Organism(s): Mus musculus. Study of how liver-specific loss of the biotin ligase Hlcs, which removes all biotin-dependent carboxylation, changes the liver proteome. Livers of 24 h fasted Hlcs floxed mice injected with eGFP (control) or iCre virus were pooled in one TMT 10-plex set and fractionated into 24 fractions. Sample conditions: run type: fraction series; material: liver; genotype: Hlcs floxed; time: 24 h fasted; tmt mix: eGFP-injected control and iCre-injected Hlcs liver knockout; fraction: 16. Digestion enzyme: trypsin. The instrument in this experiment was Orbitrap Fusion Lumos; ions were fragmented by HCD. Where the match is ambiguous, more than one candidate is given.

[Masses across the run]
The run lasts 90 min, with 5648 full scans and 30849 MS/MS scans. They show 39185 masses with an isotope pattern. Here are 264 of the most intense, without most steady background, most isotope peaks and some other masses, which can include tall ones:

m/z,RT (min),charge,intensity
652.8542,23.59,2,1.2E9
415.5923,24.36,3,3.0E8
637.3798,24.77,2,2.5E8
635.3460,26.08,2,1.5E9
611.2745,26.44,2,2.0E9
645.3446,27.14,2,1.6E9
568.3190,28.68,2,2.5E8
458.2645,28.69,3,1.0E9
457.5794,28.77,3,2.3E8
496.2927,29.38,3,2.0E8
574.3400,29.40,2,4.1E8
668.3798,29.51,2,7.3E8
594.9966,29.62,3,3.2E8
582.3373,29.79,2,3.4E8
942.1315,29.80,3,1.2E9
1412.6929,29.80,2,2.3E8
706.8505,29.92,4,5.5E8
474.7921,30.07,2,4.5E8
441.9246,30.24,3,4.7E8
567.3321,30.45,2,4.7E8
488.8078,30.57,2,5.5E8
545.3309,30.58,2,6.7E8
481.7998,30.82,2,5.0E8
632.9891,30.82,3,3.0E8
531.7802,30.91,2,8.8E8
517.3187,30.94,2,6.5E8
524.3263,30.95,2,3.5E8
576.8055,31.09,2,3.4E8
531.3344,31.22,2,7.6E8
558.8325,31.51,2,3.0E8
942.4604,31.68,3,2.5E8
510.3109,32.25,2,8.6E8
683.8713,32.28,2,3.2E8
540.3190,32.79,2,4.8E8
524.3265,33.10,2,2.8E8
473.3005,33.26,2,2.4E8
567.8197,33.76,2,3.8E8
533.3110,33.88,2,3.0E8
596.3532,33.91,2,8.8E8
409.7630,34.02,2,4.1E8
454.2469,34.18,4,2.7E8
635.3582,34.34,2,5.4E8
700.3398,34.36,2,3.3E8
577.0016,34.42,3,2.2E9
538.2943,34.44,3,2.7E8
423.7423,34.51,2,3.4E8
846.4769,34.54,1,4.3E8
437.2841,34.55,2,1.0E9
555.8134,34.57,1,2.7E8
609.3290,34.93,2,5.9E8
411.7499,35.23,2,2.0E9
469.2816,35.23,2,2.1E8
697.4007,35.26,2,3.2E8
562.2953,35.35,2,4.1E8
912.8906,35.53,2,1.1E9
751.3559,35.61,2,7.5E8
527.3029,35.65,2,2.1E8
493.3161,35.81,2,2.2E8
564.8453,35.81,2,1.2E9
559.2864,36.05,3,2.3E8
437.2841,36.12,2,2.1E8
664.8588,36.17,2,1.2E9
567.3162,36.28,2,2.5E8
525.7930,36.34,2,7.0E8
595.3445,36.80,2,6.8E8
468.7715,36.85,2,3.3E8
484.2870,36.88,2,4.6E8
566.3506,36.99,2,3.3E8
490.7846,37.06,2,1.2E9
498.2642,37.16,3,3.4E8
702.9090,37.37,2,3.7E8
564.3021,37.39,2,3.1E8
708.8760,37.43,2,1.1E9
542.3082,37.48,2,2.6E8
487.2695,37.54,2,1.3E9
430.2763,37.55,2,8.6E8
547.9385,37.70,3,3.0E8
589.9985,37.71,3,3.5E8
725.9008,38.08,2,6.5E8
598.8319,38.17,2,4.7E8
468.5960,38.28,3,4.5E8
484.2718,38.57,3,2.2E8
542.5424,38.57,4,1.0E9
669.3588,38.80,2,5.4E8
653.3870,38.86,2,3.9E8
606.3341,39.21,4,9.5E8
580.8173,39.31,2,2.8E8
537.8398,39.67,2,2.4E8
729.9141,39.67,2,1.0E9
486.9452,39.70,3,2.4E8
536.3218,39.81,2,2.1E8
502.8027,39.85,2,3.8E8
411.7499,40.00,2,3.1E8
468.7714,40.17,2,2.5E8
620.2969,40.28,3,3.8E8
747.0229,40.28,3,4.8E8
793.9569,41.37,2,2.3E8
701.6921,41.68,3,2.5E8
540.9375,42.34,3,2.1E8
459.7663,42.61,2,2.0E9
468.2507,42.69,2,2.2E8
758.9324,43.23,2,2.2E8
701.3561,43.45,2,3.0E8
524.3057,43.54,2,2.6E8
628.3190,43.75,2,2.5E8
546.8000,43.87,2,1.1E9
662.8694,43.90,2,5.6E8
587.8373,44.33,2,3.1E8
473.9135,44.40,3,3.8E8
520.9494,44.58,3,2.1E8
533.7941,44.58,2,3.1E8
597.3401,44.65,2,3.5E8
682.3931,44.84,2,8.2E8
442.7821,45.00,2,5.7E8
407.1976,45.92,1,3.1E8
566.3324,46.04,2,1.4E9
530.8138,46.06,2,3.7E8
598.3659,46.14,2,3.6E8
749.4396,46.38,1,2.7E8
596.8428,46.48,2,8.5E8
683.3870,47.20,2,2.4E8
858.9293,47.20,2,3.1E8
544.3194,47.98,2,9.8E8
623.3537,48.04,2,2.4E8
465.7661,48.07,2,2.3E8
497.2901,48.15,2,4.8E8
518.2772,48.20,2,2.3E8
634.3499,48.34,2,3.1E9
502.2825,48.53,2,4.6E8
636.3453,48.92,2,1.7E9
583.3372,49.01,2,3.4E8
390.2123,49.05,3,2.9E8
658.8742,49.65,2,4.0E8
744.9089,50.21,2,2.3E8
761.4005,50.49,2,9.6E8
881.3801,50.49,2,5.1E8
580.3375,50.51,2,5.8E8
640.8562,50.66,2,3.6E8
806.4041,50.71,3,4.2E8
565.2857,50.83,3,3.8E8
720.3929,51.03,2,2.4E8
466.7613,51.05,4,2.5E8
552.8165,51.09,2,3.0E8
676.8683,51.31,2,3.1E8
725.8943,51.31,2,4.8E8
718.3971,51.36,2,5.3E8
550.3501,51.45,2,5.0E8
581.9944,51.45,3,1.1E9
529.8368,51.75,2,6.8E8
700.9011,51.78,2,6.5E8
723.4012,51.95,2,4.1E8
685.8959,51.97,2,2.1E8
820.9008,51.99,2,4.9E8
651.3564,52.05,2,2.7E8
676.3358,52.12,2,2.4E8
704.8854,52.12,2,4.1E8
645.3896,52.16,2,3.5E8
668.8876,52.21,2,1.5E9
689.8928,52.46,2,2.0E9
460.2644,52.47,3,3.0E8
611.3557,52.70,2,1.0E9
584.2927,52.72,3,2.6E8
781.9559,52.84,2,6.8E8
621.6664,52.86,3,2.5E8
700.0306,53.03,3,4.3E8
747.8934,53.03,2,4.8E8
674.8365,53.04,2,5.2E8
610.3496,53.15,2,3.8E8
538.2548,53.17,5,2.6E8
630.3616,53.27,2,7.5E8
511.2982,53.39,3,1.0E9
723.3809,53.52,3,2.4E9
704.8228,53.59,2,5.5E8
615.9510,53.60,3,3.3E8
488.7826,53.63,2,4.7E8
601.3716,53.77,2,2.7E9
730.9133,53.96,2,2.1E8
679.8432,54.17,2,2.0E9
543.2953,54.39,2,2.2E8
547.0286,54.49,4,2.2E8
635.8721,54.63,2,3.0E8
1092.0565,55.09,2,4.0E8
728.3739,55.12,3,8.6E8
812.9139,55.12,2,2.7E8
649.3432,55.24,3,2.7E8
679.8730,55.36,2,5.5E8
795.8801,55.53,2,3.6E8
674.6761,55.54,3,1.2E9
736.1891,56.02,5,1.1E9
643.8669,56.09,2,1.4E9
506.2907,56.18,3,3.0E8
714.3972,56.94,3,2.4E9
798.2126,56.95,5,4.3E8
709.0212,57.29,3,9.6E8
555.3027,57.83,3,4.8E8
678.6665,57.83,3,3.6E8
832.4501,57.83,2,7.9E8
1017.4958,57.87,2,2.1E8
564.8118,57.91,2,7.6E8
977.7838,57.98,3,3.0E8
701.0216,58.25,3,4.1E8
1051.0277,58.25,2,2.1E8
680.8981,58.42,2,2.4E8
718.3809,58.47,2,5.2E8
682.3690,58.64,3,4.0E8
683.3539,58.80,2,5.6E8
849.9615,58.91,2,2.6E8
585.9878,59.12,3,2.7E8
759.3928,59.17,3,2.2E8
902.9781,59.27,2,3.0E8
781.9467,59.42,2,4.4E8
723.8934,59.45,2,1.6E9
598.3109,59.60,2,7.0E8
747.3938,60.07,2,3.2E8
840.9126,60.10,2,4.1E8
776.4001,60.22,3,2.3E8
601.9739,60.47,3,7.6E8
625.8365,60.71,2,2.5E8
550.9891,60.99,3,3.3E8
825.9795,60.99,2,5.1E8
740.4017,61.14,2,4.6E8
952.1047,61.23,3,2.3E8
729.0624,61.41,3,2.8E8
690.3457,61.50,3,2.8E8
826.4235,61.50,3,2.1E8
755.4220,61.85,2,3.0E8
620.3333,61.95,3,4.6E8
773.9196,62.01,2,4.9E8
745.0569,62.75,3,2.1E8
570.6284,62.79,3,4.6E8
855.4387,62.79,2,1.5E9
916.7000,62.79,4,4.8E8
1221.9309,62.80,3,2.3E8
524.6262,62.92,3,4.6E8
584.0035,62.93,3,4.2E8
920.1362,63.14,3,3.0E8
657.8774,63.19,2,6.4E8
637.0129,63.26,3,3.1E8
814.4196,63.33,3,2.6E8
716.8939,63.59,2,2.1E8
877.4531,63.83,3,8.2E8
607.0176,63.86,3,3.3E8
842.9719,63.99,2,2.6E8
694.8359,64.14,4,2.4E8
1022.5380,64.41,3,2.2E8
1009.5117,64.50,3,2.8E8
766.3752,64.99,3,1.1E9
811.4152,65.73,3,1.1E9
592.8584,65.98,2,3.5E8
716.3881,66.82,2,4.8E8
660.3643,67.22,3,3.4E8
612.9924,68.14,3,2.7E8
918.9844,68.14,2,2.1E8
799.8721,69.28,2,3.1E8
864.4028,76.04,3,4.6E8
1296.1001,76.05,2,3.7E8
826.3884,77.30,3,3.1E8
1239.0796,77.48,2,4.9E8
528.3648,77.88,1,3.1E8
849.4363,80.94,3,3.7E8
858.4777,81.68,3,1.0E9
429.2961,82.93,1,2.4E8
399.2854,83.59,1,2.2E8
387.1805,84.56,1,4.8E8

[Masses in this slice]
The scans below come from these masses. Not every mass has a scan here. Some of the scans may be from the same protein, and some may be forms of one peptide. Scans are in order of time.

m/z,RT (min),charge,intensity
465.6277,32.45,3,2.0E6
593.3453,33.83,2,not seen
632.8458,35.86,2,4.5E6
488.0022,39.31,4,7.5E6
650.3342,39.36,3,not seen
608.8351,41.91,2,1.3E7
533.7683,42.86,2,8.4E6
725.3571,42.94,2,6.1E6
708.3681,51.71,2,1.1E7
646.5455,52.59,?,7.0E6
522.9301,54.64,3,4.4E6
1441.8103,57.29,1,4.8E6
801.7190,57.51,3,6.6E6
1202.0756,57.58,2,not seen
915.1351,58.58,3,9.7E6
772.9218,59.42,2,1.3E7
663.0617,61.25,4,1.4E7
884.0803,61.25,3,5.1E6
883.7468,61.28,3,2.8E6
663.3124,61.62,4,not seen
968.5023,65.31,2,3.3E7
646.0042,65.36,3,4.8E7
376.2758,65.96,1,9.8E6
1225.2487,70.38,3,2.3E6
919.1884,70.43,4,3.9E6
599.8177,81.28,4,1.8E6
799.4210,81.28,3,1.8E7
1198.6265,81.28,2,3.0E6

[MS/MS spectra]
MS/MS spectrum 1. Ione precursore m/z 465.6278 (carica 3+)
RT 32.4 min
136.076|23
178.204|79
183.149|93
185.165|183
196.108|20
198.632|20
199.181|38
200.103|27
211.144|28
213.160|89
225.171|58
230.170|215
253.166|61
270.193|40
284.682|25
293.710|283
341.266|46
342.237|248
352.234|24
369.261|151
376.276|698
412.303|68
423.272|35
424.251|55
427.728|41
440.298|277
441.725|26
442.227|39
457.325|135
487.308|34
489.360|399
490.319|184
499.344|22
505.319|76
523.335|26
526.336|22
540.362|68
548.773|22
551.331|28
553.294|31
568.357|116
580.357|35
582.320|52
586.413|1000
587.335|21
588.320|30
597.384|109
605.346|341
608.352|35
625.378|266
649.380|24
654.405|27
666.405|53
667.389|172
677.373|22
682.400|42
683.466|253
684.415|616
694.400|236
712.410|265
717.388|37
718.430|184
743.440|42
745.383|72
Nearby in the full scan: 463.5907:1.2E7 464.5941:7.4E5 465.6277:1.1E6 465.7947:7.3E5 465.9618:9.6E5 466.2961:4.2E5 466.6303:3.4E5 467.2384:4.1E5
Peptide matches: {"RLVAQGSPPLK(tmt)": "99%"}
Source protein: Peroxisomal bifunctional enzyme (Ehhadh, Q9DBM2)
Fragment matches: y1 = 376.276 | y2 = 489.360 | y3 = 586.413 | y3++ = 293.710 | y4 = 683.466 | y4++ = 342.237 | b2 = 270.193 | b3 = 369.261 | b4 = 440.298 | b5 = 568.357 | b5++ = 284.682 | b6 = 625.378 | b7 = 712.410 | b2-NH3 = 253.166 | b3-NH3 = 352.234 | b4-NH3 = 423.272 | b5-NH3 = 551.331 | b6-NH3 = 608.352 | b7-H2O = 694.400 | a3 = 341.266 | a4 = 412.303 | a5 = 540.362 | a6 = 597.384 | a7 = 684.415 | internal PL-CO = 183.149 | internal LV-CO = 185.165 | internal AQ = 200.103 | internal PL = 211.144 | internal LV = 213.160 | whole tag = 230.170

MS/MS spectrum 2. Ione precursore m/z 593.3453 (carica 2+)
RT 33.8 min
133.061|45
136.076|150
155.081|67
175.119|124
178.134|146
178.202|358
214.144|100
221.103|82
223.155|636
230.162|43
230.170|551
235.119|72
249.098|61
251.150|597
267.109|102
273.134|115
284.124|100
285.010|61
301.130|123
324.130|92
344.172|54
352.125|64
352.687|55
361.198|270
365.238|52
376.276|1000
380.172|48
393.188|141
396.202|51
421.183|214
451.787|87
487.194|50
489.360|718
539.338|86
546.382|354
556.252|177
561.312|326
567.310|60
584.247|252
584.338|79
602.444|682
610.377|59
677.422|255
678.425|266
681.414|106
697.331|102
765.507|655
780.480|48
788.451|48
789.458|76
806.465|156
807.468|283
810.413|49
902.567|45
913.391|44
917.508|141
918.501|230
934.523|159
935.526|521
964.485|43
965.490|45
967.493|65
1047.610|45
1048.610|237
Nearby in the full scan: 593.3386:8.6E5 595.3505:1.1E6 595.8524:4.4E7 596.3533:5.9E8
Peptide matches: {"HPYEVAIK(tmt)": "95%"}
Source protein: Peroxisomal bifunctional enzyme (Ehhadh, Q9DBM2)
Fragment matches: y1 = 376.276 | y2 = 489.360 | b2 = 235.119 | b6 = 697.331 | b7 = 810.413 | b3-H2O = 380.172 | p-H2O++ = 584.338 | Imm-Y = 136.076 | whole tag = 230.170

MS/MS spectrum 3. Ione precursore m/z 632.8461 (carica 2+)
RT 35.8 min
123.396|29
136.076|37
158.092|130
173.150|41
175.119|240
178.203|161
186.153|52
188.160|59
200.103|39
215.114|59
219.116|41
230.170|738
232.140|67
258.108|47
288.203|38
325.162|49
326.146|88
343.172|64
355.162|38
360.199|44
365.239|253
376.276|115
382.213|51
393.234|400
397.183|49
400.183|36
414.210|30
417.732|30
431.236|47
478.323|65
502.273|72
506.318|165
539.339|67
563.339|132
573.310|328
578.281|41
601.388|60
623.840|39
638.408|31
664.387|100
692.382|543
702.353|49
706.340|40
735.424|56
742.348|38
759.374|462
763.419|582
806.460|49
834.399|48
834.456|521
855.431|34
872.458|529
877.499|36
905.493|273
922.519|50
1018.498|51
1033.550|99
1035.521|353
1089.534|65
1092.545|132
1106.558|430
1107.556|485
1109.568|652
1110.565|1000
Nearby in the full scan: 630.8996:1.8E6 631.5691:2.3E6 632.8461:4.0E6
Peptide matches: {"(tmt)-YLGEAAAQGR": "99%"}
Source protein: Glutaminase liver isoform, mitochondrial (Gls2, Q571F8)
Fragment matches: y1 = 175.119 | y2 = 232.140 | y3 = 360.199 | y4 = 431.236 | y5 = 502.273 | y6 = 573.310 | y7 = 702.353 | y8 = 759.374 | y9 = 872.458 | b1 = 393.234 | b2 = 506.318 | b3 = 563.339 | b4 = 692.382 | b5 = 763.419 | b6 = 834.456 | b7 = 905.493 | b8 = 1033.550 | y1-NH3 = 158.092 | y2-NH3 = 215.114 | y3-NH3 = 343.172 | y4-NH3 = 414.210 | y8-NH3 = 742.348 | y9-NH3 = 855.431 | a1 = 365.239 | a2 = 478.323 | a4 = 664.387 | a5 = 735.424 | a6 = 806.460 | a7 = 877.499 | p-H2O++ = 623.840 | internal AQ = 200.103 | internal GEA = 258.108 | Imm-Y = 136.076 | whole tag = 230.170

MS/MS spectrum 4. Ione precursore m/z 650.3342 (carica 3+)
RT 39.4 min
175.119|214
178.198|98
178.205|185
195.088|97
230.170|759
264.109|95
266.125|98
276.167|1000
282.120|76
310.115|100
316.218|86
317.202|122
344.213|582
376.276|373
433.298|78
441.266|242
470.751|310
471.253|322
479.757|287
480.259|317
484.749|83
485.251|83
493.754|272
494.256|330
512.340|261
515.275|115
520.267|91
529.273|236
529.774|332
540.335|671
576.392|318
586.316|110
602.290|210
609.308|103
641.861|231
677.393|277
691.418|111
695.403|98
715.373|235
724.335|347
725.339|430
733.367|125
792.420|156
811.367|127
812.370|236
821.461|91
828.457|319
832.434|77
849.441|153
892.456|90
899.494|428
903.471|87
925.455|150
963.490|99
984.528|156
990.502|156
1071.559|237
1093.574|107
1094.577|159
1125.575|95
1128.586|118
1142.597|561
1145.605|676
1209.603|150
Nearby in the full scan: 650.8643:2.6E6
Peptide matches: {"(tmt)-NPVHN(deam)GHALLM(ox)QDTR": "99%"}
Source protein: Bifunctional 3'-phosphoadenosine 5'-phosphosulfate synthase 2 (Papss2, O88428)
Fragment matches: y1 = 175.119 | y2 = 276.167 | y7 = 892.456 | y8 = 963.490 | b1 = 344.213 | b2 = 441.266 | b3 = 540.335 | b4 = 677.393 | b5 = 792.420 | b6 = 849.441 | b7++ = 493.754 | b8++ = 529.273 | y5-CH4SO = 602.290 | y6-CH4SO = 715.373 | y7-CH4SO = 828.457 | y8-CH4SO = 899.494 | y10-CH4SO = 1093.574 | b7-H2O++ = 484.749 | b8-H2O++ = 520.267 | a1 = 316.218 | a3 = 512.340 | internal GHA = 266.125 | internal HN(deam)G = 310.115 | whole tag = 230.170 | b7-H2O++ isotope = 485.251 | b7++ isotope = 494.256

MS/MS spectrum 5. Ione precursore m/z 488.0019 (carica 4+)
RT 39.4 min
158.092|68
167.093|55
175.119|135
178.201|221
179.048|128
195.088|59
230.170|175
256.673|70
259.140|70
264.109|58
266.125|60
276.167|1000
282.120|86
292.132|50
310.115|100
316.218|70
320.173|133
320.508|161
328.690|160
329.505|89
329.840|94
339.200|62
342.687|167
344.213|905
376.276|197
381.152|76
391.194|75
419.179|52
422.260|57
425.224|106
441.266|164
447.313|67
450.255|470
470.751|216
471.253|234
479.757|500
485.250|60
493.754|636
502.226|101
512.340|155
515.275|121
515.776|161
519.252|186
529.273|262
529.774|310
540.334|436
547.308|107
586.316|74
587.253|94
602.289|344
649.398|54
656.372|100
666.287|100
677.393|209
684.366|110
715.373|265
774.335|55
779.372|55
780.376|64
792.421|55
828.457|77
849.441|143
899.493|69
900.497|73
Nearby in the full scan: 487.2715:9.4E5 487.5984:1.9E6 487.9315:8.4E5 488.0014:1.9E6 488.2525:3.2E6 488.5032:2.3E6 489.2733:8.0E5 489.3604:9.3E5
The same neutral mass as scan 4, in a different charge state and at about the same time. Recurring here: that scan's b3, b4, b5, b6, b7++, b8++, y1 and y2.
Peptide matches: {"(tmt)-NPVHN(deam)GHALLM(ox)QDTR": "99%"}
Source protein: Bifunctional 3'-phosphoadenosine 5'-phosphosulfate synthase 2 (Papss2, O88428)
Fragment matches: y1 = 175.119 | y2 = 276.167 | y3 = 391.194 | y4 = 519.252 | y5 = 666.287 | y6 = 779.372 | b1 = 344.213 | b2 = 441.266 | b3 = 540.334 | b4 = 677.393 | b4++ = 339.200 | b5 = 792.421 | b6 = 849.441 | b6++ = 425.224 | b7++ = 493.754 | b7+++ = 329.505 | b8++ = 529.273 | y1-NH3 = 158.092 | y2-NH3 = 259.140 | y4-NH3 = 502.226 | y5-CH4SO = 602.289 | y6-CH4SO = 715.373 | y7-CH4SO = 828.457 | y8-CH4SO = 899.493 | a1 = 316.218 | a3 = 512.340 | a4 = 649.398 | internal GH-CO = 167.093 | internal GH = 195.088 | internal GHA = 266.125 | internal HN(deam)G = 310.115 | internal N(deam)GHA = 381.152 | whole tag = 230.170 | b7+++ isotope = 329.840 | b8++ isotope = 529.774 | y8-CH4SO isotope = 900.497

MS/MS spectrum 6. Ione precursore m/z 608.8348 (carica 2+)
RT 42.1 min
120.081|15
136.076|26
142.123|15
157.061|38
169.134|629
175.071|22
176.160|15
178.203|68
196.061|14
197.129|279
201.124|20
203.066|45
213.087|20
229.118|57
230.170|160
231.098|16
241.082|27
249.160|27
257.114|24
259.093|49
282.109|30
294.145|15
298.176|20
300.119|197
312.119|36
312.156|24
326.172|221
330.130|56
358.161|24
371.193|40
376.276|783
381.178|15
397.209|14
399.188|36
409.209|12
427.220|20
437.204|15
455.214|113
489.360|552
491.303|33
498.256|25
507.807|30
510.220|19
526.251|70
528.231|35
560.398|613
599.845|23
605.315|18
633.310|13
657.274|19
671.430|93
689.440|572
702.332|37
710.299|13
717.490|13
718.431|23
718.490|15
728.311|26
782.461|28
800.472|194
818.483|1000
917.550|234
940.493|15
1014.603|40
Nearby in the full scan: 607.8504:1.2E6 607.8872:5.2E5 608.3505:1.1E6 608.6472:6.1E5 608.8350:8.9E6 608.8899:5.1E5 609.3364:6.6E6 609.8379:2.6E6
Peptide matches: {"SDPVEEAIK(tmt)": "99%"}
Source protein: Peroxisomal bifunctional enzyme (Ehhadh, Q9DBM2)
Fragment matches: y1 = 376.276 | y2 = 489.360 | y3 = 560.398 | y4 = 689.440 | y5 = 818.483 | y6 = 917.550 | y7 = 1014.603 | y7++ = 507.807 | b2 = 203.066 | b3 = 300.119 | b4 = 399.188 | b5 = 528.231 | b6 = 657.274 | b7 = 728.311 | y4-H2O = 671.430 | y5-H2O = 800.472 | b3-H2O = 282.109 | b4-H2O = 381.178 | b5-H2O = 510.220 | b7-H2O = 710.299 | a2 = 175.071 | a4 = 371.193 | internal PV-CO = 169.134 | internal PV = 197.129 | internal VE-CO = 201.124 | internal DP = 213.087 | internal VE = 229.118 | internal EE-CO = 231.098 | internal EE-H2O = 241.082 | internal EE = 259.093 | internal EEA-H2O = 312.119 | internal DPV = 312.156 | internal PVE = 326.172 | internal EEA = 330.130 | internal VEE = 358.161 | internal PVEE = 455.214 | internal PVEEA = 526.251 | whole tag = 230.170

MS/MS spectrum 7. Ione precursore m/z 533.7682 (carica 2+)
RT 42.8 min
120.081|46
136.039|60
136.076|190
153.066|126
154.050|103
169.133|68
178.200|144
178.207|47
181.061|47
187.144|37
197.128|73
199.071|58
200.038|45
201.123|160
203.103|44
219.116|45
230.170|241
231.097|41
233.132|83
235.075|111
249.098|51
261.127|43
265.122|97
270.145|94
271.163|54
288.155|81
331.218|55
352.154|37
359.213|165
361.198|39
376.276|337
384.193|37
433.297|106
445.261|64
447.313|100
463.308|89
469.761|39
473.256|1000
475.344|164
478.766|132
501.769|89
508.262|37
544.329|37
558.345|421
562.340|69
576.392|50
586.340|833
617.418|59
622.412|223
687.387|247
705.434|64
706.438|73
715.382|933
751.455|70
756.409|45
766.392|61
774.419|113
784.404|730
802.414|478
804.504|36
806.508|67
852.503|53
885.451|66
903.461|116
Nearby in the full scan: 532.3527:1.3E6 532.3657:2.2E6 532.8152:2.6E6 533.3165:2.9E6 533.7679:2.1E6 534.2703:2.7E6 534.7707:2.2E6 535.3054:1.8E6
Peptide matches: {"(tmt)-ENLESM(ox)V": "98%"}
Source protein: Glutaminase liver isoform, mitochondrial (Gls2, Q571F8)
Fragment matches: y2 = 265.122 | y3 = 352.154 | b1 = 359.213 | b2 = 473.256 | b3 = 586.340 | b4 = 715.382 | b5 = 802.414 | y2-CH4SO = 201.123 | y3-CH4SO = 288.155 | b5-H2O = 784.404 | b6-CH4SO = 885.451 | a1 = 331.218 | a2 = 445.261 | a3 = 558.345 | a4 = 687.387 | a5 = 774.419 | p-CH4SO++ = 501.769 | internal SM(ox) = 235.075 | whole tag = 230.170

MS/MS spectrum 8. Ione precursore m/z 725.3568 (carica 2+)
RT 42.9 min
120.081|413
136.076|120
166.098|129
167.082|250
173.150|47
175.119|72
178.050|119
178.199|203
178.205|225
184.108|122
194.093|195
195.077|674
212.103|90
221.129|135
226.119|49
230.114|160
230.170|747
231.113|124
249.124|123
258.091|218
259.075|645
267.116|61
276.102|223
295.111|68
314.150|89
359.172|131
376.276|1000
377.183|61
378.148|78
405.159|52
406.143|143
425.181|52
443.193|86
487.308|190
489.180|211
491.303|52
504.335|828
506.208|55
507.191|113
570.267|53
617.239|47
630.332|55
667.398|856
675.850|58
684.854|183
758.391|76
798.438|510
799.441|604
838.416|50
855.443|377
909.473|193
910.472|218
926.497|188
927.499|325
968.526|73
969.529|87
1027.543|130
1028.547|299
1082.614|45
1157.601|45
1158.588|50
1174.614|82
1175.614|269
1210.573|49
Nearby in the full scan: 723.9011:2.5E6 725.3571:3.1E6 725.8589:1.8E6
Peptide matches: {"QM(ox)FTQMYQK(tmt)": "99%"}
Source protein: Annexin A7 (Anxa7, Q07076)
Fragment matches: y1 = 376.276 | y2 = 504.335 | y3 = 667.398 | y4 = 798.438 | y5 = 926.497 | y6 = 1027.543 | y7 = 1174.614 | b2 = 276.102 | y2-NH3 = 487.308 | y5-NH3 = 909.473 | b2-CH4SO = 212.103 | b2-H2O = 258.091 | b2-NH3 = 259.075 | b3-CH4SO = 359.172 | b3-H2O = 405.159 | b3-NH3 = 406.143 | b4-H2O = 506.208 | b4-NH3 = 507.191 | internal FT-CO = 221.129 | internal TQ = 230.114 | internal FT-H2O = 231.113 | internal FT = 249.124 | internal M(ox)F-CO = 267.116 | internal M(ox)F = 295.111 | internal FTQ = 377.183 | Imm-F = 120.081 | Imm-Y = 136.076 | whole tag = 230.170 | y5-NH3 isotope = 910.472

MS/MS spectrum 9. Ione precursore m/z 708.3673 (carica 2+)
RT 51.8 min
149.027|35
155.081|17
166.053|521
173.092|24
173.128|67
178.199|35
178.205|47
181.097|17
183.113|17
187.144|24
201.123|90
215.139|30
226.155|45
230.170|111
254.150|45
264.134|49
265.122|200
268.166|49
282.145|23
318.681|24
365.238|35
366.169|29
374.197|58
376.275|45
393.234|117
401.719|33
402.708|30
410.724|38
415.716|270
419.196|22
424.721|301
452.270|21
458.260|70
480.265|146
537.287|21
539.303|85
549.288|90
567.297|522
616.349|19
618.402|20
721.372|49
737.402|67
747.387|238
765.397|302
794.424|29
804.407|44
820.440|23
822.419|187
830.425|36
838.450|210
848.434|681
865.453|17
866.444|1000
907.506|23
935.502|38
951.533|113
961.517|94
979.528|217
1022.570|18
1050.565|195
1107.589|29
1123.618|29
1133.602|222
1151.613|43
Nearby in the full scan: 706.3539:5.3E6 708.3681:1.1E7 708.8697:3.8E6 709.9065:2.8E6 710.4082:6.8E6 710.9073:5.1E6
Peptide matches: {"(tmt)-YSSPTTIATVM(ox)": "99%"}
Source protein: Peroxisomal bifunctional enzyme (Ehhadh, Q9DBM2)
Fragment matches: y1 = 166.053 | y2 = 265.122 | y3 = 366.169 | b1 = 393.234 | b2 = 480.265 | b3 = 567.297 | b5 = 765.397 | b6 = 866.444 | b7 = 979.528 | b8 = 1050.565 | b9 = 1151.613 | y2-CH4SO = 201.123 | y4-H2O = 419.196 | b3-H2O = 549.288 | b5-H2O = 747.387 | b6-H2O = 848.434 | b7-H2O = 961.517 | b9-H2O = 1133.602 | a1 = 365.238 | a2 = 452.270 | a3 = 539.303 | a5 = 737.402 | a6 = 838.450 | a7 = 951.533 | a8 = 1022.570 | a9 = 1123.618 | internal AT-H2O = 155.081 | internal AT = 173.092 | internal TI-CO = 187.144 | internal TI = 215.139 | whole tag = 230.170

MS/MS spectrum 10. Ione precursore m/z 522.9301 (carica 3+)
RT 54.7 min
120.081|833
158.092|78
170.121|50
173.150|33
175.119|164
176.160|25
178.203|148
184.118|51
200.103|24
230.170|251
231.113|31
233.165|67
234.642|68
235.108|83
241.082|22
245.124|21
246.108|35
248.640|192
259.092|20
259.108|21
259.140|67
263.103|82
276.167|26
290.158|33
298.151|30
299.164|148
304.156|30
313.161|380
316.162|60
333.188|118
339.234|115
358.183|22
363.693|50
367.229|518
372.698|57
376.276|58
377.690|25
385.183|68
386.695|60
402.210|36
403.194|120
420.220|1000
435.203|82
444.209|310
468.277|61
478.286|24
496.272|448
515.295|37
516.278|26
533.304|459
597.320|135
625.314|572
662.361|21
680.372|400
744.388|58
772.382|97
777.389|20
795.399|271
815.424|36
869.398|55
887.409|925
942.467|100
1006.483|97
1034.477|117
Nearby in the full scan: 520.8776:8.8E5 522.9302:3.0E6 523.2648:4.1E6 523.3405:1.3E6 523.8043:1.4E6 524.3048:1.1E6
Peptide matches: {"(tmt)-HEEFDFISGTR": "99%"}
Source protein: Bifunctional 3'-phosphoadenosine 5'-phosphosulfate synthase 2 (Papss2, O88428)
Fragment matches: y1 = 175.119 | y2 = 276.167 | y3 = 333.188 | y4 = 420.220 | y5 = 533.304 | y6 = 680.372 | y7 = 795.399 | y8 = 942.467 | b1 = 367.229 | b1++ = 184.118 | b2 = 496.272 | b2++ = 248.640 | b3 = 625.314 | b3++ = 313.161 | b4 = 772.382 | b4++ = 386.695 | b5 = 887.409 | b5++ = 444.209 | b6 = 1034.477 | y1-NH3 = 158.092 | y2-NH3 = 259.140 | y3-NH3 = 316.162 | y4-H2O = 402.210 | y4-NH3 = 403.194 | y5-H2O = 515.295 | y5-NH3 = 516.278 | y6-H2O = 662.361 | y7-H2O = 777.389 | b3-H2O++ = 304.156 | b4-H2O++ = 377.690 | b5-H2O = 869.398 | b5-H2O++ = 435.203 | a1 = 339.234 | a2 = 468.277 | a3 = 597.320 | a4 = 744.388 | a6 = 1006.483 | internal FD-CO = 235.108 | internal EE-H2O = 241.082 | internal SGT = 246.108 | internal EE = 259.092 | internal FD = 263.103 | Imm-F = 120.081 | whole tag = 230.170

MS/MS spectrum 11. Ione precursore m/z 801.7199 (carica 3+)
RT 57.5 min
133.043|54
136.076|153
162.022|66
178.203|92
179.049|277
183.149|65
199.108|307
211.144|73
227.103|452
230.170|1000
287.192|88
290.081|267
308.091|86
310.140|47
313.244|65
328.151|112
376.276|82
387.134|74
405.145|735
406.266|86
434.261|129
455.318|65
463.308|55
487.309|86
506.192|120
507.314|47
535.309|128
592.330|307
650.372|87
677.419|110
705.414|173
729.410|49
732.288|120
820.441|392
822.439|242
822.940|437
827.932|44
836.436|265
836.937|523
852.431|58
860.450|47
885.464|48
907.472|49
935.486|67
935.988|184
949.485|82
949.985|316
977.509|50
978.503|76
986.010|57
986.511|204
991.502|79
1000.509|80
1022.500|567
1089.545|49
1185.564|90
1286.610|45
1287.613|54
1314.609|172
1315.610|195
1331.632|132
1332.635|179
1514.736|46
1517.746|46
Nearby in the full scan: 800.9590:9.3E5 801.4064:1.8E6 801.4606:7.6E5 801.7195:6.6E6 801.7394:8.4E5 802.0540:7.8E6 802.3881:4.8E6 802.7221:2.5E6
Peptide matches: {"(tmt)-GFTGIDSDYEK(tmt)PETPEC(cam)": "99%"}
Source protein: Bifunctional 3'-phosphoadenosine 5'-phosphosulfate synthase 2 (Papss2, O88428)
Fragment matches: y1 = 179.049 | y2 = 308.091 | y3 = 405.145 | y4 = 506.192 | y6 = 732.288 | y7 = 1089.545 | b1 = 287.192 | b2 = 434.261 | b3 = 535.309 | b4 = 592.330 | b5 = 705.414 | b6 = 820.441 | b7 = 907.472 | b8 = 1022.500 | b9 = 1185.564 | b10 = 1314.609 | b11++ = 836.436 | b13++ = 949.485 | y2-H2O = 290.081 | y3-H2O = 387.134 | b14-NH3++ = 991.502 | a2 = 406.266 | a3 = 507.314 | a5 = 677.419 | a10 = 1286.610 | internal TP = 199.108 | internal PE = 227.103 | internal PET-H2O = 310.140 | internal PET = 328.151 | internal K(tmt)P = 455.318 | internal EK(tmt) = 487.309 | internal YEK(tmt) = 650.372 | Imm-C(cam) = 133.043 | Imm-Y = 136.076 | whole tag = 230.170 | b11++ isotope = 836.937 | a10 isotope = 1287.613 | b10 isotope = 1315.610

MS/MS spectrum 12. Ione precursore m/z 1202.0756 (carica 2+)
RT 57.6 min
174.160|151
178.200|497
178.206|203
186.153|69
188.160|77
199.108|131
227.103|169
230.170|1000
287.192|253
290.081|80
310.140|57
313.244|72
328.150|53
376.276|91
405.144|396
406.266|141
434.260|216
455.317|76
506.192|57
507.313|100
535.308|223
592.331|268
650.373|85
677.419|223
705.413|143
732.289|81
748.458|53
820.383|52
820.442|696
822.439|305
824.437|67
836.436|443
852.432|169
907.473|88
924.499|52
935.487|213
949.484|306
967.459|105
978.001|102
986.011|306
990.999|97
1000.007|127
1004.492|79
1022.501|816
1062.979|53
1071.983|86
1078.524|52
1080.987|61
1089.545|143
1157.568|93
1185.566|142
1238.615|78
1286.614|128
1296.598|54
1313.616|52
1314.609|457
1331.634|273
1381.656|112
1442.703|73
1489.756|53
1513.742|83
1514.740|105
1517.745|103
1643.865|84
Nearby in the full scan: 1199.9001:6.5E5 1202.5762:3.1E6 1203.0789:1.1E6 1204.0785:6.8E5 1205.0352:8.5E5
The same neutral mass as scan 11, at another charge and at about the same time. Shared peaks include that scan's b9, b10, b11++, b13++, y3, y4, y6 and y7.
Peptide matches: {"(tmt)-GFTGIDSDYEK(tmt)PETPEC(cam)": "99%"}
Source protein: Bifunctional 3'-phosphoadenosine 5'-phosphosulfate synthase 2 (Papss2, O88428)
Fragment matches: y3 = 405.144 | y4 = 506.192 | y6 = 732.289 | y7 = 1089.545 | y9 = 1381.656 | b1 = 287.192 | b2 = 434.260 | b3 = 535.308 | b4 = 592.331 | b5 = 705.413 | b6 = 820.442 | b7 = 907.473 | b8 = 1022.501 | b9 = 1185.566 | b10 = 1314.609 | b11++ = 836.436 | b13++ = 949.484 | b14++ = 1000.007 | y2-H2O = 290.081 | b8-H2O = 1004.492 | b10-H2O = 1296.598 | b14-H2O++ = 990.999 | a2 = 406.266 | a3 = 507.313 | a5 = 677.419 | a9 = 1157.568 | a10 = 1286.614 | internal TP = 199.108 | internal PE = 227.103 | internal PET-H2O = 310.140 | internal PET = 328.150 | internal K(tmt)P = 455.317 | internal YEK(tmt) = 650.373 | whole tag = 230.170

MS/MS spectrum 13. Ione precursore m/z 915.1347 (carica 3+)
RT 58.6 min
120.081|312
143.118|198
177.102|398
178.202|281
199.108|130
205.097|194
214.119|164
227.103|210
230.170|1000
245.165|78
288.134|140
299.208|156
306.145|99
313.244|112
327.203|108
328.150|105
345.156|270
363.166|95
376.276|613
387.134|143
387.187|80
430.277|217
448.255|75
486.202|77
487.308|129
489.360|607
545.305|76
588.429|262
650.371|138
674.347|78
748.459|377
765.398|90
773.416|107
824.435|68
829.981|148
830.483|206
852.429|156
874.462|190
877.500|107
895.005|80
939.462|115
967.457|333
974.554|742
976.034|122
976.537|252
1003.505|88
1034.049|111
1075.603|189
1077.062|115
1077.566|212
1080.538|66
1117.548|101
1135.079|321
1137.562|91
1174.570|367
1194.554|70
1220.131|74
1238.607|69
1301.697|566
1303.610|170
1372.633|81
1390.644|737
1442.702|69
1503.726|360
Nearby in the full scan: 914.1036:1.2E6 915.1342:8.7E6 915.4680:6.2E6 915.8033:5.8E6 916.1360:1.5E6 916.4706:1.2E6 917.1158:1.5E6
Peptide matches: {"GFTGIDSDYEK(tmt)PETPEC(cam)VLK(tmt)": "99%"}
Source protein: Bifunctional 3'-phosphoadenosine 5'-phosphosulfate synthase 2 (Papss2, O88428)
Fragment matches: y1 = 376.276 | y2 = 489.360 | y3 = 588.429 | y4 = 748.459 | y5 = 877.500 | y6 = 974.554 | y7 = 1075.603 | y9 = 1301.697 | y10++ = 829.981 | y12++ = 976.034 | y14++ = 1077.062 | b2 = 205.097 | b3 = 306.145 | b4 = 363.166 | b11 = 1442.702 | b3-H2O = 288.134 | b4-H2O = 345.156 | a2 = 177.102 | internal TP = 199.108 | internal PE = 227.103 | internal PET = 328.150 | internal PEC(cam) = 387.134 | internal TGID = 387.187 | internal PEC(cam)V = 486.202 | internal EK(tmt) = 487.308 | internal YEK(tmt) = 650.371 | internal DYEK(tmt) = 765.398 | Imm-F = 120.081 | whole tag = 230.170 | y10++ isotope = 830.483 | y12++ isotope = 976.537 | y14++ isotope = 1077.566

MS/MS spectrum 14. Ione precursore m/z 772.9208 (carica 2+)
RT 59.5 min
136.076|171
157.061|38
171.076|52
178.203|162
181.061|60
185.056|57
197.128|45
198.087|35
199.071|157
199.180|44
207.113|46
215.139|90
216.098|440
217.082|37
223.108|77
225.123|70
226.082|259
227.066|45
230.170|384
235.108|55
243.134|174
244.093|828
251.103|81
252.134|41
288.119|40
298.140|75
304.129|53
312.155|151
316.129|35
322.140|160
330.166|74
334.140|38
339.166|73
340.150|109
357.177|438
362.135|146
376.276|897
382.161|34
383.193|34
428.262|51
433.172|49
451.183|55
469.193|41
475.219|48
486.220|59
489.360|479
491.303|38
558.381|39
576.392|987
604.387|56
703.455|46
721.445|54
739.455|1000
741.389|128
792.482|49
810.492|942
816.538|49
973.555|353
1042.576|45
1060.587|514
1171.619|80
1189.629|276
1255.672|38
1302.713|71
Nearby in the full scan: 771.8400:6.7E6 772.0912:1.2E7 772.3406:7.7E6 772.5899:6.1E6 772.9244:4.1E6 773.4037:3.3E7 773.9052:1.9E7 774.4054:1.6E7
Peptide matches: not identified

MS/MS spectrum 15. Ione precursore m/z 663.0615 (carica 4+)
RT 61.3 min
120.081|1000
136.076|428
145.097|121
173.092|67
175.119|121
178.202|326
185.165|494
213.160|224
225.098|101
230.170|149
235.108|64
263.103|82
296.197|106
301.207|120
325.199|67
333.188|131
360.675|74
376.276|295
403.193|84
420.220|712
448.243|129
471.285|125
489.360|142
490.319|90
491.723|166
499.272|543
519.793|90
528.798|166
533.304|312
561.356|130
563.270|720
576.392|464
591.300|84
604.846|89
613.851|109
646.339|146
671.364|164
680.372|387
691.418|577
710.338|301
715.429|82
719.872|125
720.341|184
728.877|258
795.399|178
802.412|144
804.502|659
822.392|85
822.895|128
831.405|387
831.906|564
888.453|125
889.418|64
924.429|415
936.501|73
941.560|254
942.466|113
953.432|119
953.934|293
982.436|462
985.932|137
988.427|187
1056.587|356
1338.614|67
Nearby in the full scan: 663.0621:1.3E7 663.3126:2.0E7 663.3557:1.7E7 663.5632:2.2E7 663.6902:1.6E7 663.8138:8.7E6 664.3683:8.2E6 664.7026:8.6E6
Compared with scan 10, this peptide measures about 1082.45 Da heavier. The peaks in common include that scan's y1, y3, y4, y5, y6, y7 and y8.
Peptide matches: {"(tmt)-AM(ox)DFYDPARHEEFDFISGTR": "99%"}
Source protein: Bifunctional 3'-phosphoadenosine 5'-phosphosulfate synthase 2 (Papss2, O88428)
Fragment matches: y1 = 175.119 | y3 = 333.188 | y4 = 420.220 | y5 = 533.304 | y6 = 680.372 | y7 = 795.399 | y8 = 942.466 | y14++ = 831.405 | b1 = 301.207 | b2 = 448.243 | b3 = 563.270 | b4 = 710.338 | b6 = 988.427 | y4-NH3 = 403.193 | y14-H2O++ = 822.392 | y14-NH3++ = 822.895 | b3-CH4SO = 499.272 | b4-CH4SO = 646.339 | b6-CH4SO = 924.429 | internal PAR = 325.199 | internal PARHE = 591.300 | internal PARHEE = 720.341 | Imm-F = 120.081 | Imm-Y = 136.076 | whole tag = 230.170 | y14++ isotope = 831.906

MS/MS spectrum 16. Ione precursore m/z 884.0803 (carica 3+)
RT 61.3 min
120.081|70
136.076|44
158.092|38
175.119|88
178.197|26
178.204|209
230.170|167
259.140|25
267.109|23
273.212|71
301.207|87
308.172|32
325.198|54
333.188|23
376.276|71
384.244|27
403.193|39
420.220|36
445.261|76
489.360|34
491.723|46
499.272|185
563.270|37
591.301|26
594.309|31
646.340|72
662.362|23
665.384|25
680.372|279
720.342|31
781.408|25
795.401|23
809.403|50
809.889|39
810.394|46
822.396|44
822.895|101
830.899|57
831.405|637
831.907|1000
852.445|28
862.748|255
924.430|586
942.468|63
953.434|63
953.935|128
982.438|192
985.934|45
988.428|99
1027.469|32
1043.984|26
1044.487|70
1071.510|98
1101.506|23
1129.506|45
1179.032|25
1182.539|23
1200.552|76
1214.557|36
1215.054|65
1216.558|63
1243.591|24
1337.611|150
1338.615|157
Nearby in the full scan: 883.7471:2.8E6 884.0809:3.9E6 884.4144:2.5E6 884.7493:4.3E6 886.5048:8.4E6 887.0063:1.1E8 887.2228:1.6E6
Peptide matches: {"(tmt)-AM(ox)DFYDPARHEEFDFISGTR as its M+1 isotope": "99%"}
Source protein: Bifunctional 3'-phosphoadenosine 5'-phosphosulfate synthase 2 (Papss2, O88428)
Fragment matches: y1 = 175.119 | y3 = 333.188 | y4 = 420.220 | y6 = 680.372 | y7 = 795.401 | y8 = 942.468 | y9 = 1071.510 | y10 = 1200.552 | y11 = 1337.611 | y14++ = 831.405 | y17++ = 1043.984 | y18++ = 1101.506 | b1 = 301.207 | b3 = 563.270 | b6 = 988.428 | y1-NH3 = 158.092 | y2-NH3 = 259.140 | y4-NH3 = 403.193 | y6-H2O = 662.362 | y10-H2O = 1182.539 | y14-H2O++ = 822.396 | y14-NH3++ = 822.895 | b2-CH4SO = 384.244 | b3-CH4SO = 499.272 | b4-CH4SO = 646.340 | b5-CH4SO = 809.403 | b6-CH4SO = 924.430 | b18-NH3++ = 1179.032 | a1 = 273.212 | internal PAR = 325.198 | internal PARHE = 591.301 | internal PARHEE = 720.342 | Imm-F = 120.081 | Imm-Y = 136.076 | whole tag = 230.170 | y14++ isotope = 831.907 | y17++ isotope = 1044.487 | y11 isotope = 1338.615

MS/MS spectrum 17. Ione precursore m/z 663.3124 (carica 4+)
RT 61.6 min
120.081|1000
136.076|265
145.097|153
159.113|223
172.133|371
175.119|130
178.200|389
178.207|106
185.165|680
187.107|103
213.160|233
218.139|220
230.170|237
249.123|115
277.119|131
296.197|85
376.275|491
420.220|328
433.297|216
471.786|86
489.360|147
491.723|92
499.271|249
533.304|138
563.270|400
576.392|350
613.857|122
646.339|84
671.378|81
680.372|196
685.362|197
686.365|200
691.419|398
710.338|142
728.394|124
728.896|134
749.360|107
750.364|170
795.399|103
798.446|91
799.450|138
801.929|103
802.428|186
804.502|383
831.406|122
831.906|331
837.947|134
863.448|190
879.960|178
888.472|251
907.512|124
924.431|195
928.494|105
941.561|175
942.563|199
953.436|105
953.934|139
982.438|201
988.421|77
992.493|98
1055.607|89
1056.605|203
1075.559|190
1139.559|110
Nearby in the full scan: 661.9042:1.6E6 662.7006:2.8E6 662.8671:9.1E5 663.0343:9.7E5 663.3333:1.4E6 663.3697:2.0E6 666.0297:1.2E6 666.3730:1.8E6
Peptide matches: {"(tmt)-AM(ox)DFYDPARHEEFDFISGTR as its M+1 isotope": "90%"}
Source protein: Bifunctional 3'-phosphoadenosine 5'-phosphosulfate synthase 2 (Papss2, O88428)
Fragment matches: y1 = 175.119 | y4 = 420.220 | y5 = 533.304 | y6 = 680.372 | y7 = 795.399 | y14++ = 831.406 | b3 = 563.270 | b4 = 710.338 | b6 = 988.421 | b3-CH4SO = 499.271 | b4-CH4SO = 646.339 | b6-CH4SO = 924.431 | Imm-F = 120.081 | Imm-Y = 136.076 | whole tag = 230.170 | y14++ isotope = 831.906

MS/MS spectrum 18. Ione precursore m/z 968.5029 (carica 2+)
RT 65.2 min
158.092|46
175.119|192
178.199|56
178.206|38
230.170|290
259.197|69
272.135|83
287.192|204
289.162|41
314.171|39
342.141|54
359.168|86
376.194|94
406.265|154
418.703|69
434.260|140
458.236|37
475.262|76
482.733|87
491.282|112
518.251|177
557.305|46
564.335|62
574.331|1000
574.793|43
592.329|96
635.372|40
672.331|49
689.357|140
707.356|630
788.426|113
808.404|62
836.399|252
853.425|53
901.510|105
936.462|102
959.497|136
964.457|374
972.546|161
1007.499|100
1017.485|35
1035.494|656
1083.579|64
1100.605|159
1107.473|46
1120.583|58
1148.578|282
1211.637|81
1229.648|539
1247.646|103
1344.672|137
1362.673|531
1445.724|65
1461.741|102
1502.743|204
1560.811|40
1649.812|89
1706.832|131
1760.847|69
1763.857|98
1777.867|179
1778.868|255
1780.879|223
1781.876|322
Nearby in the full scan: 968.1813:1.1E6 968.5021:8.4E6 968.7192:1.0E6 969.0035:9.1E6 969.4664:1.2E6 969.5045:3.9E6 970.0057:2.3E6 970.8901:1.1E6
Peptide matches: {"(tmt)-GFGTDEQAIVDVVSNR": "99%"}
Source protein: Annexin A7 (Anxa7, Q07076)
Fragment matches: y1 = 175.119 | y2 = 289.162 | y3 = 376.194 | y4 = 475.262 | y5 = 574.331 | y6 = 689.357 | y7 = 788.426 | y8 = 901.510 | y9 = 972.546 | y10 = 1100.605 | y11 = 1229.648 | y12 = 1344.672 | y13 = 1445.724 | y14 = 1502.743 | y15 = 1649.812 | b1 = 287.192 | b2 = 434.260 | b3 = 491.282 | b4 = 592.329 | b5 = 707.356 | b6 = 836.399 | b7 = 964.457 | b8 = 1035.494 | b9 = 1148.578 | b10 = 1247.646 | b11 = 1362.673 | b12 = 1461.741 | b13 = 1560.811 | y1-NH3 = 158.092 | y2-NH3 = 272.135 | y3-NH3 = 359.168 | y4-NH3 = 458.236 | y5-NH3 = 557.305 | y6-NH3 = 672.331 | y10-NH3 = 1083.579 | y11-H2O = 1211.637 | b8-H2O = 1017.485 | a1 = 259.197 | a2 = 406.265 | a4 = 564.335 | a6 = 808.404 | a7 = 936.462 | a8 = 1007.499 | a9 = 1120.583 | p-H2O++ = 959.497 | internal VDV = 314.171 | whole tag = 230.170

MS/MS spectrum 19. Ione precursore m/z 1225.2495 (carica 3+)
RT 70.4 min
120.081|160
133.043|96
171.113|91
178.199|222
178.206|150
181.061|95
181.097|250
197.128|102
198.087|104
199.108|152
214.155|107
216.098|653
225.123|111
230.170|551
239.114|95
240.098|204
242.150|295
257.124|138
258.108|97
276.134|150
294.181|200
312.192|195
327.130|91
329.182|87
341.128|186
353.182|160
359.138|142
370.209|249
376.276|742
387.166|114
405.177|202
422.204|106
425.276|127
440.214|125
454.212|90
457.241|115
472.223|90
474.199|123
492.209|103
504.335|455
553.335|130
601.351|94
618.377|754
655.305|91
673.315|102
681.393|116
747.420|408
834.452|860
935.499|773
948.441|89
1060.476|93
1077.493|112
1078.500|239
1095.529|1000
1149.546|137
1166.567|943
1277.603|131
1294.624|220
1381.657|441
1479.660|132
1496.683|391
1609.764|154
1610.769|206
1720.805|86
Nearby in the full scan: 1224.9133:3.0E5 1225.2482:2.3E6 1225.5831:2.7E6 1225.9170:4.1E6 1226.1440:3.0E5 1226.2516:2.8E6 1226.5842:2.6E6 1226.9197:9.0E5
Peptide matches: {"SQIGASEFQEFC(cam)PTILQQLDSQAC(cam)TSENQK(tmt)": "99%"}
Source protein: Metal cation symporter ZIP14 (Slc39a14, Q75N73)
Fragment matches: y1 = 376.276 | y2 = 504.335 | y3 = 618.377 | y4 = 747.420 | y5 = 834.452 | y6 = 935.499 | y7 = 1095.529 | y8 = 1166.567 | y9 = 1294.624 | y10 = 1381.657 | y11 = 1496.683 | y12 = 1609.764 | b2 = 216.098 | b3 = 329.182 | b5 = 457.241 | b7 = 673.315 | b9 = 948.441 | b10 = 1077.493 | y3-NH3 = 601.351 | y7-NH3 = 1078.500 | y8-NH3 = 1149.546 | y9-NH3 = 1277.603 | y11-NH3 = 1479.660 | y13-NH3 = 1720.805 | b2-H2O = 198.087 | b5-NH3 = 440.214 | b7-H2O = 655.305 | internal IG = 171.113 | internal PT-H2O = 181.097 | internal PT = 199.108 | internal QI-CO = 214.155 | internal QE-H2O = 240.098 | internal QI = 242.150 | internal QQ = 257.124 | internal QE = 258.108 | internal FQ = 276.134 | internal PTI-H2O = 294.181 | internal PTI = 312.192 | internal C(cam)PT-H2O = 341.128 | internal C(cam)PT = 359.138 | internal LQQ = 370.209 | internal EFQ-H2O = 387.166 | internal EFQ = 405.177 | internal PTIL = 425.276 | internal C(cam)PTI = 472.223 | internal SEFQ = 492.209 | internal PTILQ = 553.335 | internal PTILQQ = 681.393 | Imm-F = 120.081 | Imm-C(cam) = 133.043 | whole tag = 230.170 | y12 isotope = 1610.769

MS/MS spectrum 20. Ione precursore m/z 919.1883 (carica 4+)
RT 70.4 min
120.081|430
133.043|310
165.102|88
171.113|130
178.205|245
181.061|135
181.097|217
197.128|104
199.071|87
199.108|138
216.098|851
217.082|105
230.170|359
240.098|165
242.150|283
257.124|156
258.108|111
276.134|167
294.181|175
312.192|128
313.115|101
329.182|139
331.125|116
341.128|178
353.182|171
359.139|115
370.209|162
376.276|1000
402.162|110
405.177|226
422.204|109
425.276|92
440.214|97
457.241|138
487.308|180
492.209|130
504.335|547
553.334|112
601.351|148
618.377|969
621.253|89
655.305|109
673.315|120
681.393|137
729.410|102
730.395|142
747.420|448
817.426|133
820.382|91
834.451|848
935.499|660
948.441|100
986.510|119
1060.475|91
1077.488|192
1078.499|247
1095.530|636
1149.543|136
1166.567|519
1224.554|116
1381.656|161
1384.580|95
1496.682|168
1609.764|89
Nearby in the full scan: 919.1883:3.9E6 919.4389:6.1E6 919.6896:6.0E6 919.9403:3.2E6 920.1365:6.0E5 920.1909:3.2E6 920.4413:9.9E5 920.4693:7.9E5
Same neutral mass as scan 19, in a different charge state and at about the same time. Recurring here: scan 19's y4, y5, y6, y7, y8, y10, y11 and y12.
Peptide matches: {"SQIGASEFQEFC(cam)PTILQQLDSQAC(cam)TSENQK(tmt)": "99%"}
Source protein: Metal cation symporter ZIP14 (Slc39a14, Q75N73)
Fragment matches: y1 = 376.276 | y2 = 504.335 | y3 = 618.377 | y4 = 747.420 | y5 = 834.451 | y6 = 935.499 | y7 = 1095.530 | y8 = 1166.567 | y10 = 1381.656 | y11 = 1496.682 | y12 = 1609.764 | b2 = 216.098 | b3 = 329.182 | b5 = 457.241 | b7 = 673.315 | b8 = 820.382 | b9 = 948.441 | b10 = 1077.488 | b11 = 1224.554 | b12 = 1384.580 | y2-NH3 = 487.308 | y3-NH3 = 601.351 | y4-H2O = 729.410 | y4-NH3 = 730.395 | y5-NH3 = 817.426 | y7-NH3 = 1078.499 | y8-NH3 = 1149.543 | b2-NH3 = 199.071 | b5-NH3 = 440.214 | b7-H2O = 655.305 | internal IG = 171.113 | internal PT-H2O = 181.097 | internal PT = 199.108 | internal SE = 217.082 | internal QE-H2O = 240.098 | internal QI = 242.150 | internal QQ = 257.124 | internal QE = 258.108 | internal FQ = 276.134 | internal PTI-H2O = 294.181 | internal PTI = 312.192 | internal DSQ-H2O = 313.115 | internal DSQ = 331.125 | internal C(cam)PT-H2O = 341.128 | internal C(cam)PT = 359.139 | internal LQQ = 370.209 | internal DSQA = 402.162 | internal EFQ = 405.177 | internal PTIL = 425.276 | internal SEFQ = 492.209 | internal PTILQ = 553.334 | internal PTILQQ = 681.393 | Imm-F = 120.081 | Imm-C(cam) = 133.043 | whole tag = 230.170

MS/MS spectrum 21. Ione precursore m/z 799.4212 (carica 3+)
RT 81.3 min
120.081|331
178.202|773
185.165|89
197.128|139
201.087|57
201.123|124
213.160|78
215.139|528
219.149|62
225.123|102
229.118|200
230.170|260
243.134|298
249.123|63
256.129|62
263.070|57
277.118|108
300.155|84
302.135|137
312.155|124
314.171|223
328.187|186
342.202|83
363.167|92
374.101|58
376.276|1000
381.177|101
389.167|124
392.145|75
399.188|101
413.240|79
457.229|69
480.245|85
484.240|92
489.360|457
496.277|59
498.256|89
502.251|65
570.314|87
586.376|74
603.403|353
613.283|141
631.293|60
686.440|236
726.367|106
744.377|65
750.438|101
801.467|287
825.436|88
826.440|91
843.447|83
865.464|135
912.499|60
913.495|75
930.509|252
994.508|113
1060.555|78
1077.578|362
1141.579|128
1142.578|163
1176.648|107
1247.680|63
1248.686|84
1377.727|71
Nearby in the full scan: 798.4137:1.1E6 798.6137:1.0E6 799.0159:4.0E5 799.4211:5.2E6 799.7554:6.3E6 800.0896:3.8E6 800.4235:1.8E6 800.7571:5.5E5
Peptide matches: {"ELSSVDLVIEAVFEDM(ox)NLK(tmt)": "99%"}
Source protein: Peroxisomal bifunctional enzyme (Ehhadh, Q9DBM2)
Fragment matches: y1 = 376.276 | y2 = 489.360 | y3 = 603.403 | y4 = 750.438 | y5 = 865.464 | y6 = 994.508 | y7 = 1141.579 | b2 = 243.134 | b6 = 631.293 | b7 = 744.377 | b8 = 843.447 | y3-NH3 = 586.376 | y4-CH4SO = 686.440 | y5-CH4SO = 801.467 | y6-CH4SO = 930.509 | y7-CH4SO = 1077.578 | y8-CH4SO = 1176.648 | y9-CH4SO = 1247.680 | b2-H2O = 225.123 | b3-H2O = 312.155 | b4-H2O = 399.188 | b5-H2O = 498.256 | b6-H2O = 613.283 | b7-H2O = 726.367 | b8-H2O = 825.436 | a2 = 215.139 | internal LV-CO = 185.165 | internal EA = 201.087 | internal LS = 201.123 | internal LV = 213.160 | internal DL = 229.118 | internal FE-CO = 249.123 | internal DM(ox) = 263.070 | internal FE = 277.118 | internal EAV = 300.155 | internal SVD = 302.135 | internal IEA = 314.171 | internal VDL = 328.187 | internal VIE = 342.202 | internal SSVD = 389.167 | internal FED = 392.145 | internal VIEA = 413.240 | Imm-F = 120.081 | whole tag = 230.170 | b8-H2O isotope = 826.440 | y7 isotope = 1142.578 | y9-CH4SO isotope = 1248.686

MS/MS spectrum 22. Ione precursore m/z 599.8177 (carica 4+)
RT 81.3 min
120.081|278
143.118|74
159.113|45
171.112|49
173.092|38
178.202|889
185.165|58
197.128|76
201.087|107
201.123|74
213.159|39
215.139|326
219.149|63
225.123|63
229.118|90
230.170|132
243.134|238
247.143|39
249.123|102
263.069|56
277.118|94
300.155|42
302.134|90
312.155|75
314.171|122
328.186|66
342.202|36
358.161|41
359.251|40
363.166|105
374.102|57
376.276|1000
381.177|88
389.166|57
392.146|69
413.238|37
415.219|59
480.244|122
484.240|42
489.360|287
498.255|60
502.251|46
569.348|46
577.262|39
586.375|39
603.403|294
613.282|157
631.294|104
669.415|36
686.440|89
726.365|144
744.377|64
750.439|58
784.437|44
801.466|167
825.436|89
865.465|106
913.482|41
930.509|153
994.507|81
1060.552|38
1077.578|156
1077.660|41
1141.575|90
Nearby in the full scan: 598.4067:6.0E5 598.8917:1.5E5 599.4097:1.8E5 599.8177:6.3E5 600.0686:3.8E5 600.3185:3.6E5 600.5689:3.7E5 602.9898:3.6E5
The same neutral mass as scan 21, at another charge and at about the same time. Recurring here: that scan's b7, y1, y2, y3, y4, y5, y6 and y7.
Peptide matches: {"ELSSVDLVIEAVFEDM(ox)NLK(tmt)": "99%"}
Source protein: Peroxisomal bifunctional enzyme (Ehhadh, Q9DBM2)
Fragment matches: y1 = 376.276 | y2 = 489.360 | y3 = 603.403 | y4 = 750.439 | y5 = 865.465 | y6 = 994.507 | y7 = 1141.575 | b2 = 243.134 | b6 = 631.294 | b7 = 744.377 | y1-NH3 = 359.251 | y3-NH3 = 586.375 | y4-CH4SO = 686.440 | y5-CH4SO = 801.466 | y6-CH4SO = 930.509 | y7-CH4SO = 1077.578 | b2-H2O = 225.123 | b3-H2O = 312.155 | b5-H2O = 498.255 | b6-H2O = 613.282 | b7-H2O = 726.365 | b8-H2O = 825.436 | a2 = 215.139 | internal AV-CO = 143.118 | internal AV = 171.112 | internal EA-CO = 173.092 | internal LV-CO = 185.165 | internal EA = 201.087 | internal LS = 201.123 | internal LV = 213.159 | internal VF-CO = 219.149 | internal DL = 229.118 | internal VF = 247.143 | internal FE-CO = 249.123 | internal DM(ox) = 263.069 | internal FE = 277.118 | internal EAV = 300.155 | internal SVD = 302.134 | internal IEA = 314.171 | internal VDL = 328.186 | internal VIE = 342.202 | internal SSVD = 389.166 | internal FED = 392.146 | internal VIEA = 413.238 | internal SVDL = 415.219 | Imm-F = 120.081 | whole tag = 230.170

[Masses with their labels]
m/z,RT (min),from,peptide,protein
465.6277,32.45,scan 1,RLVAQGSPPLK(tmt),Ehhadh
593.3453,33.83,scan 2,HPYEVAIK(tmt),Ehhadh
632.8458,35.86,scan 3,(tmt)-YLGEAAAQGR,Gls2
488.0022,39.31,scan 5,(tmt)-NPVHN(deam)GHALLM(ox)QDTR,Papss2
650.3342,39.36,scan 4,(tmt)-NPVHN(deam)GHALLM(ox)QDTR,Papss2
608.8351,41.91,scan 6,SDPVEEAIK(tmt),Ehhadh
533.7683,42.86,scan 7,(tmt)-ENLESM(ox)V,Gls2
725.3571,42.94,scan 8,QM(ox)FTQMYQK(tmt),Anxa7
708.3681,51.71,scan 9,(tmt)-YSSPTTIATVM(ox),Ehhadh
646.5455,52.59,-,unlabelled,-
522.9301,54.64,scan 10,(tmt)-HEEFDFISGTR,Papss2
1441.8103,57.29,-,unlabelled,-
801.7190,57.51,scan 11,(tmt)-GFTGIDSDYEK(tmt)PETPEC(cam),Papss2
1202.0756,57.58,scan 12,(tmt)-GFTGIDSDYEK(tmt)PETPEC(cam),Papss2
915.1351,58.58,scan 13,GFTGIDSDYEK(tmt)PETPEC(cam)VLK(tmt),Papss2
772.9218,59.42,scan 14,unlabelled,-
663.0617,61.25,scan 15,(tmt)-AM(ox)DFYDPARHEEFDFISGTR,Papss2
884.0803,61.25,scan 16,(tmt)-AM(ox)DFYDPARHEEFDFISGTR as its M+1 isotope,Papss2
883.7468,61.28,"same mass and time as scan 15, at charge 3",(tmt)-AM(ox)DFYDPARHEEFDFISGTR,Papss2
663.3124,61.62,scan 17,(tmt)-AM(ox)DFYDPARHEEFDFISGTR as its M+1 isotope,Papss2
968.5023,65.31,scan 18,(tmt)-GFGTDEQAIVDVVSNR,Anxa7
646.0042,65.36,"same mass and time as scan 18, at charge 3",(tmt)-GFGTDEQAIVDVVSNR,Anxa7
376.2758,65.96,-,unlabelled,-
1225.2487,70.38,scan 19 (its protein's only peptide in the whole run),SQIGASEFQEFC(cam)PTILQQLDSQAC(cam)TSENQK(tmt),Slc39a14 (rests on one peptide)
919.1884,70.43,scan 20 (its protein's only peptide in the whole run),SQIGASEFQEFC(cam)PTILQQLDSQAC(cam)TSENQK(tmt),Slc39a14 (rests on one peptide)
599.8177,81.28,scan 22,ELSSVDLVIEAVFEDM(ox)NLK(tmt),Ehhadh
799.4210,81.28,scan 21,ELSSVDLVIEAVFEDM(ox)NLK(tmt),Ehhadh
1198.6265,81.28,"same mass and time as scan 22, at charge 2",ELSSVDLVIEAVFEDM(ox)NLK(tmt),Ehhadh

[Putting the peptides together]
- Scans 1, 2, 6, 9, 21 and 22: 5 peptides of Peroxisomal bifunctional enzyme (Ehhadh, Q9DBM2). These scans cover residues 173-181, 241-248, 366-384, 445-455 and 695-705 of its 718 residues.
- Scans 3 and 7: 2 peptides of Glutaminase liver isoform, mitochondrial (Gls2, Q571F8). These scans cover residues 39-48 and 596-602 of its 602 residues.
- Scans 4, 5, 10, 11, 12, 13, 15, 16 and 17: 5 peptides of Bifunctional 3'-phosphoadenosine 5'-phosphosulfate synthase 2 (Papss2, O88428). These scans cover residues 175-194, 418-432 and 567-586 of its 621 residues.
- Scans 8 and 18: 2 peptides of Annexin A7 (Anxa7, Q07076). These scans cover residues 175-190 and 431-439 of its 463 residues.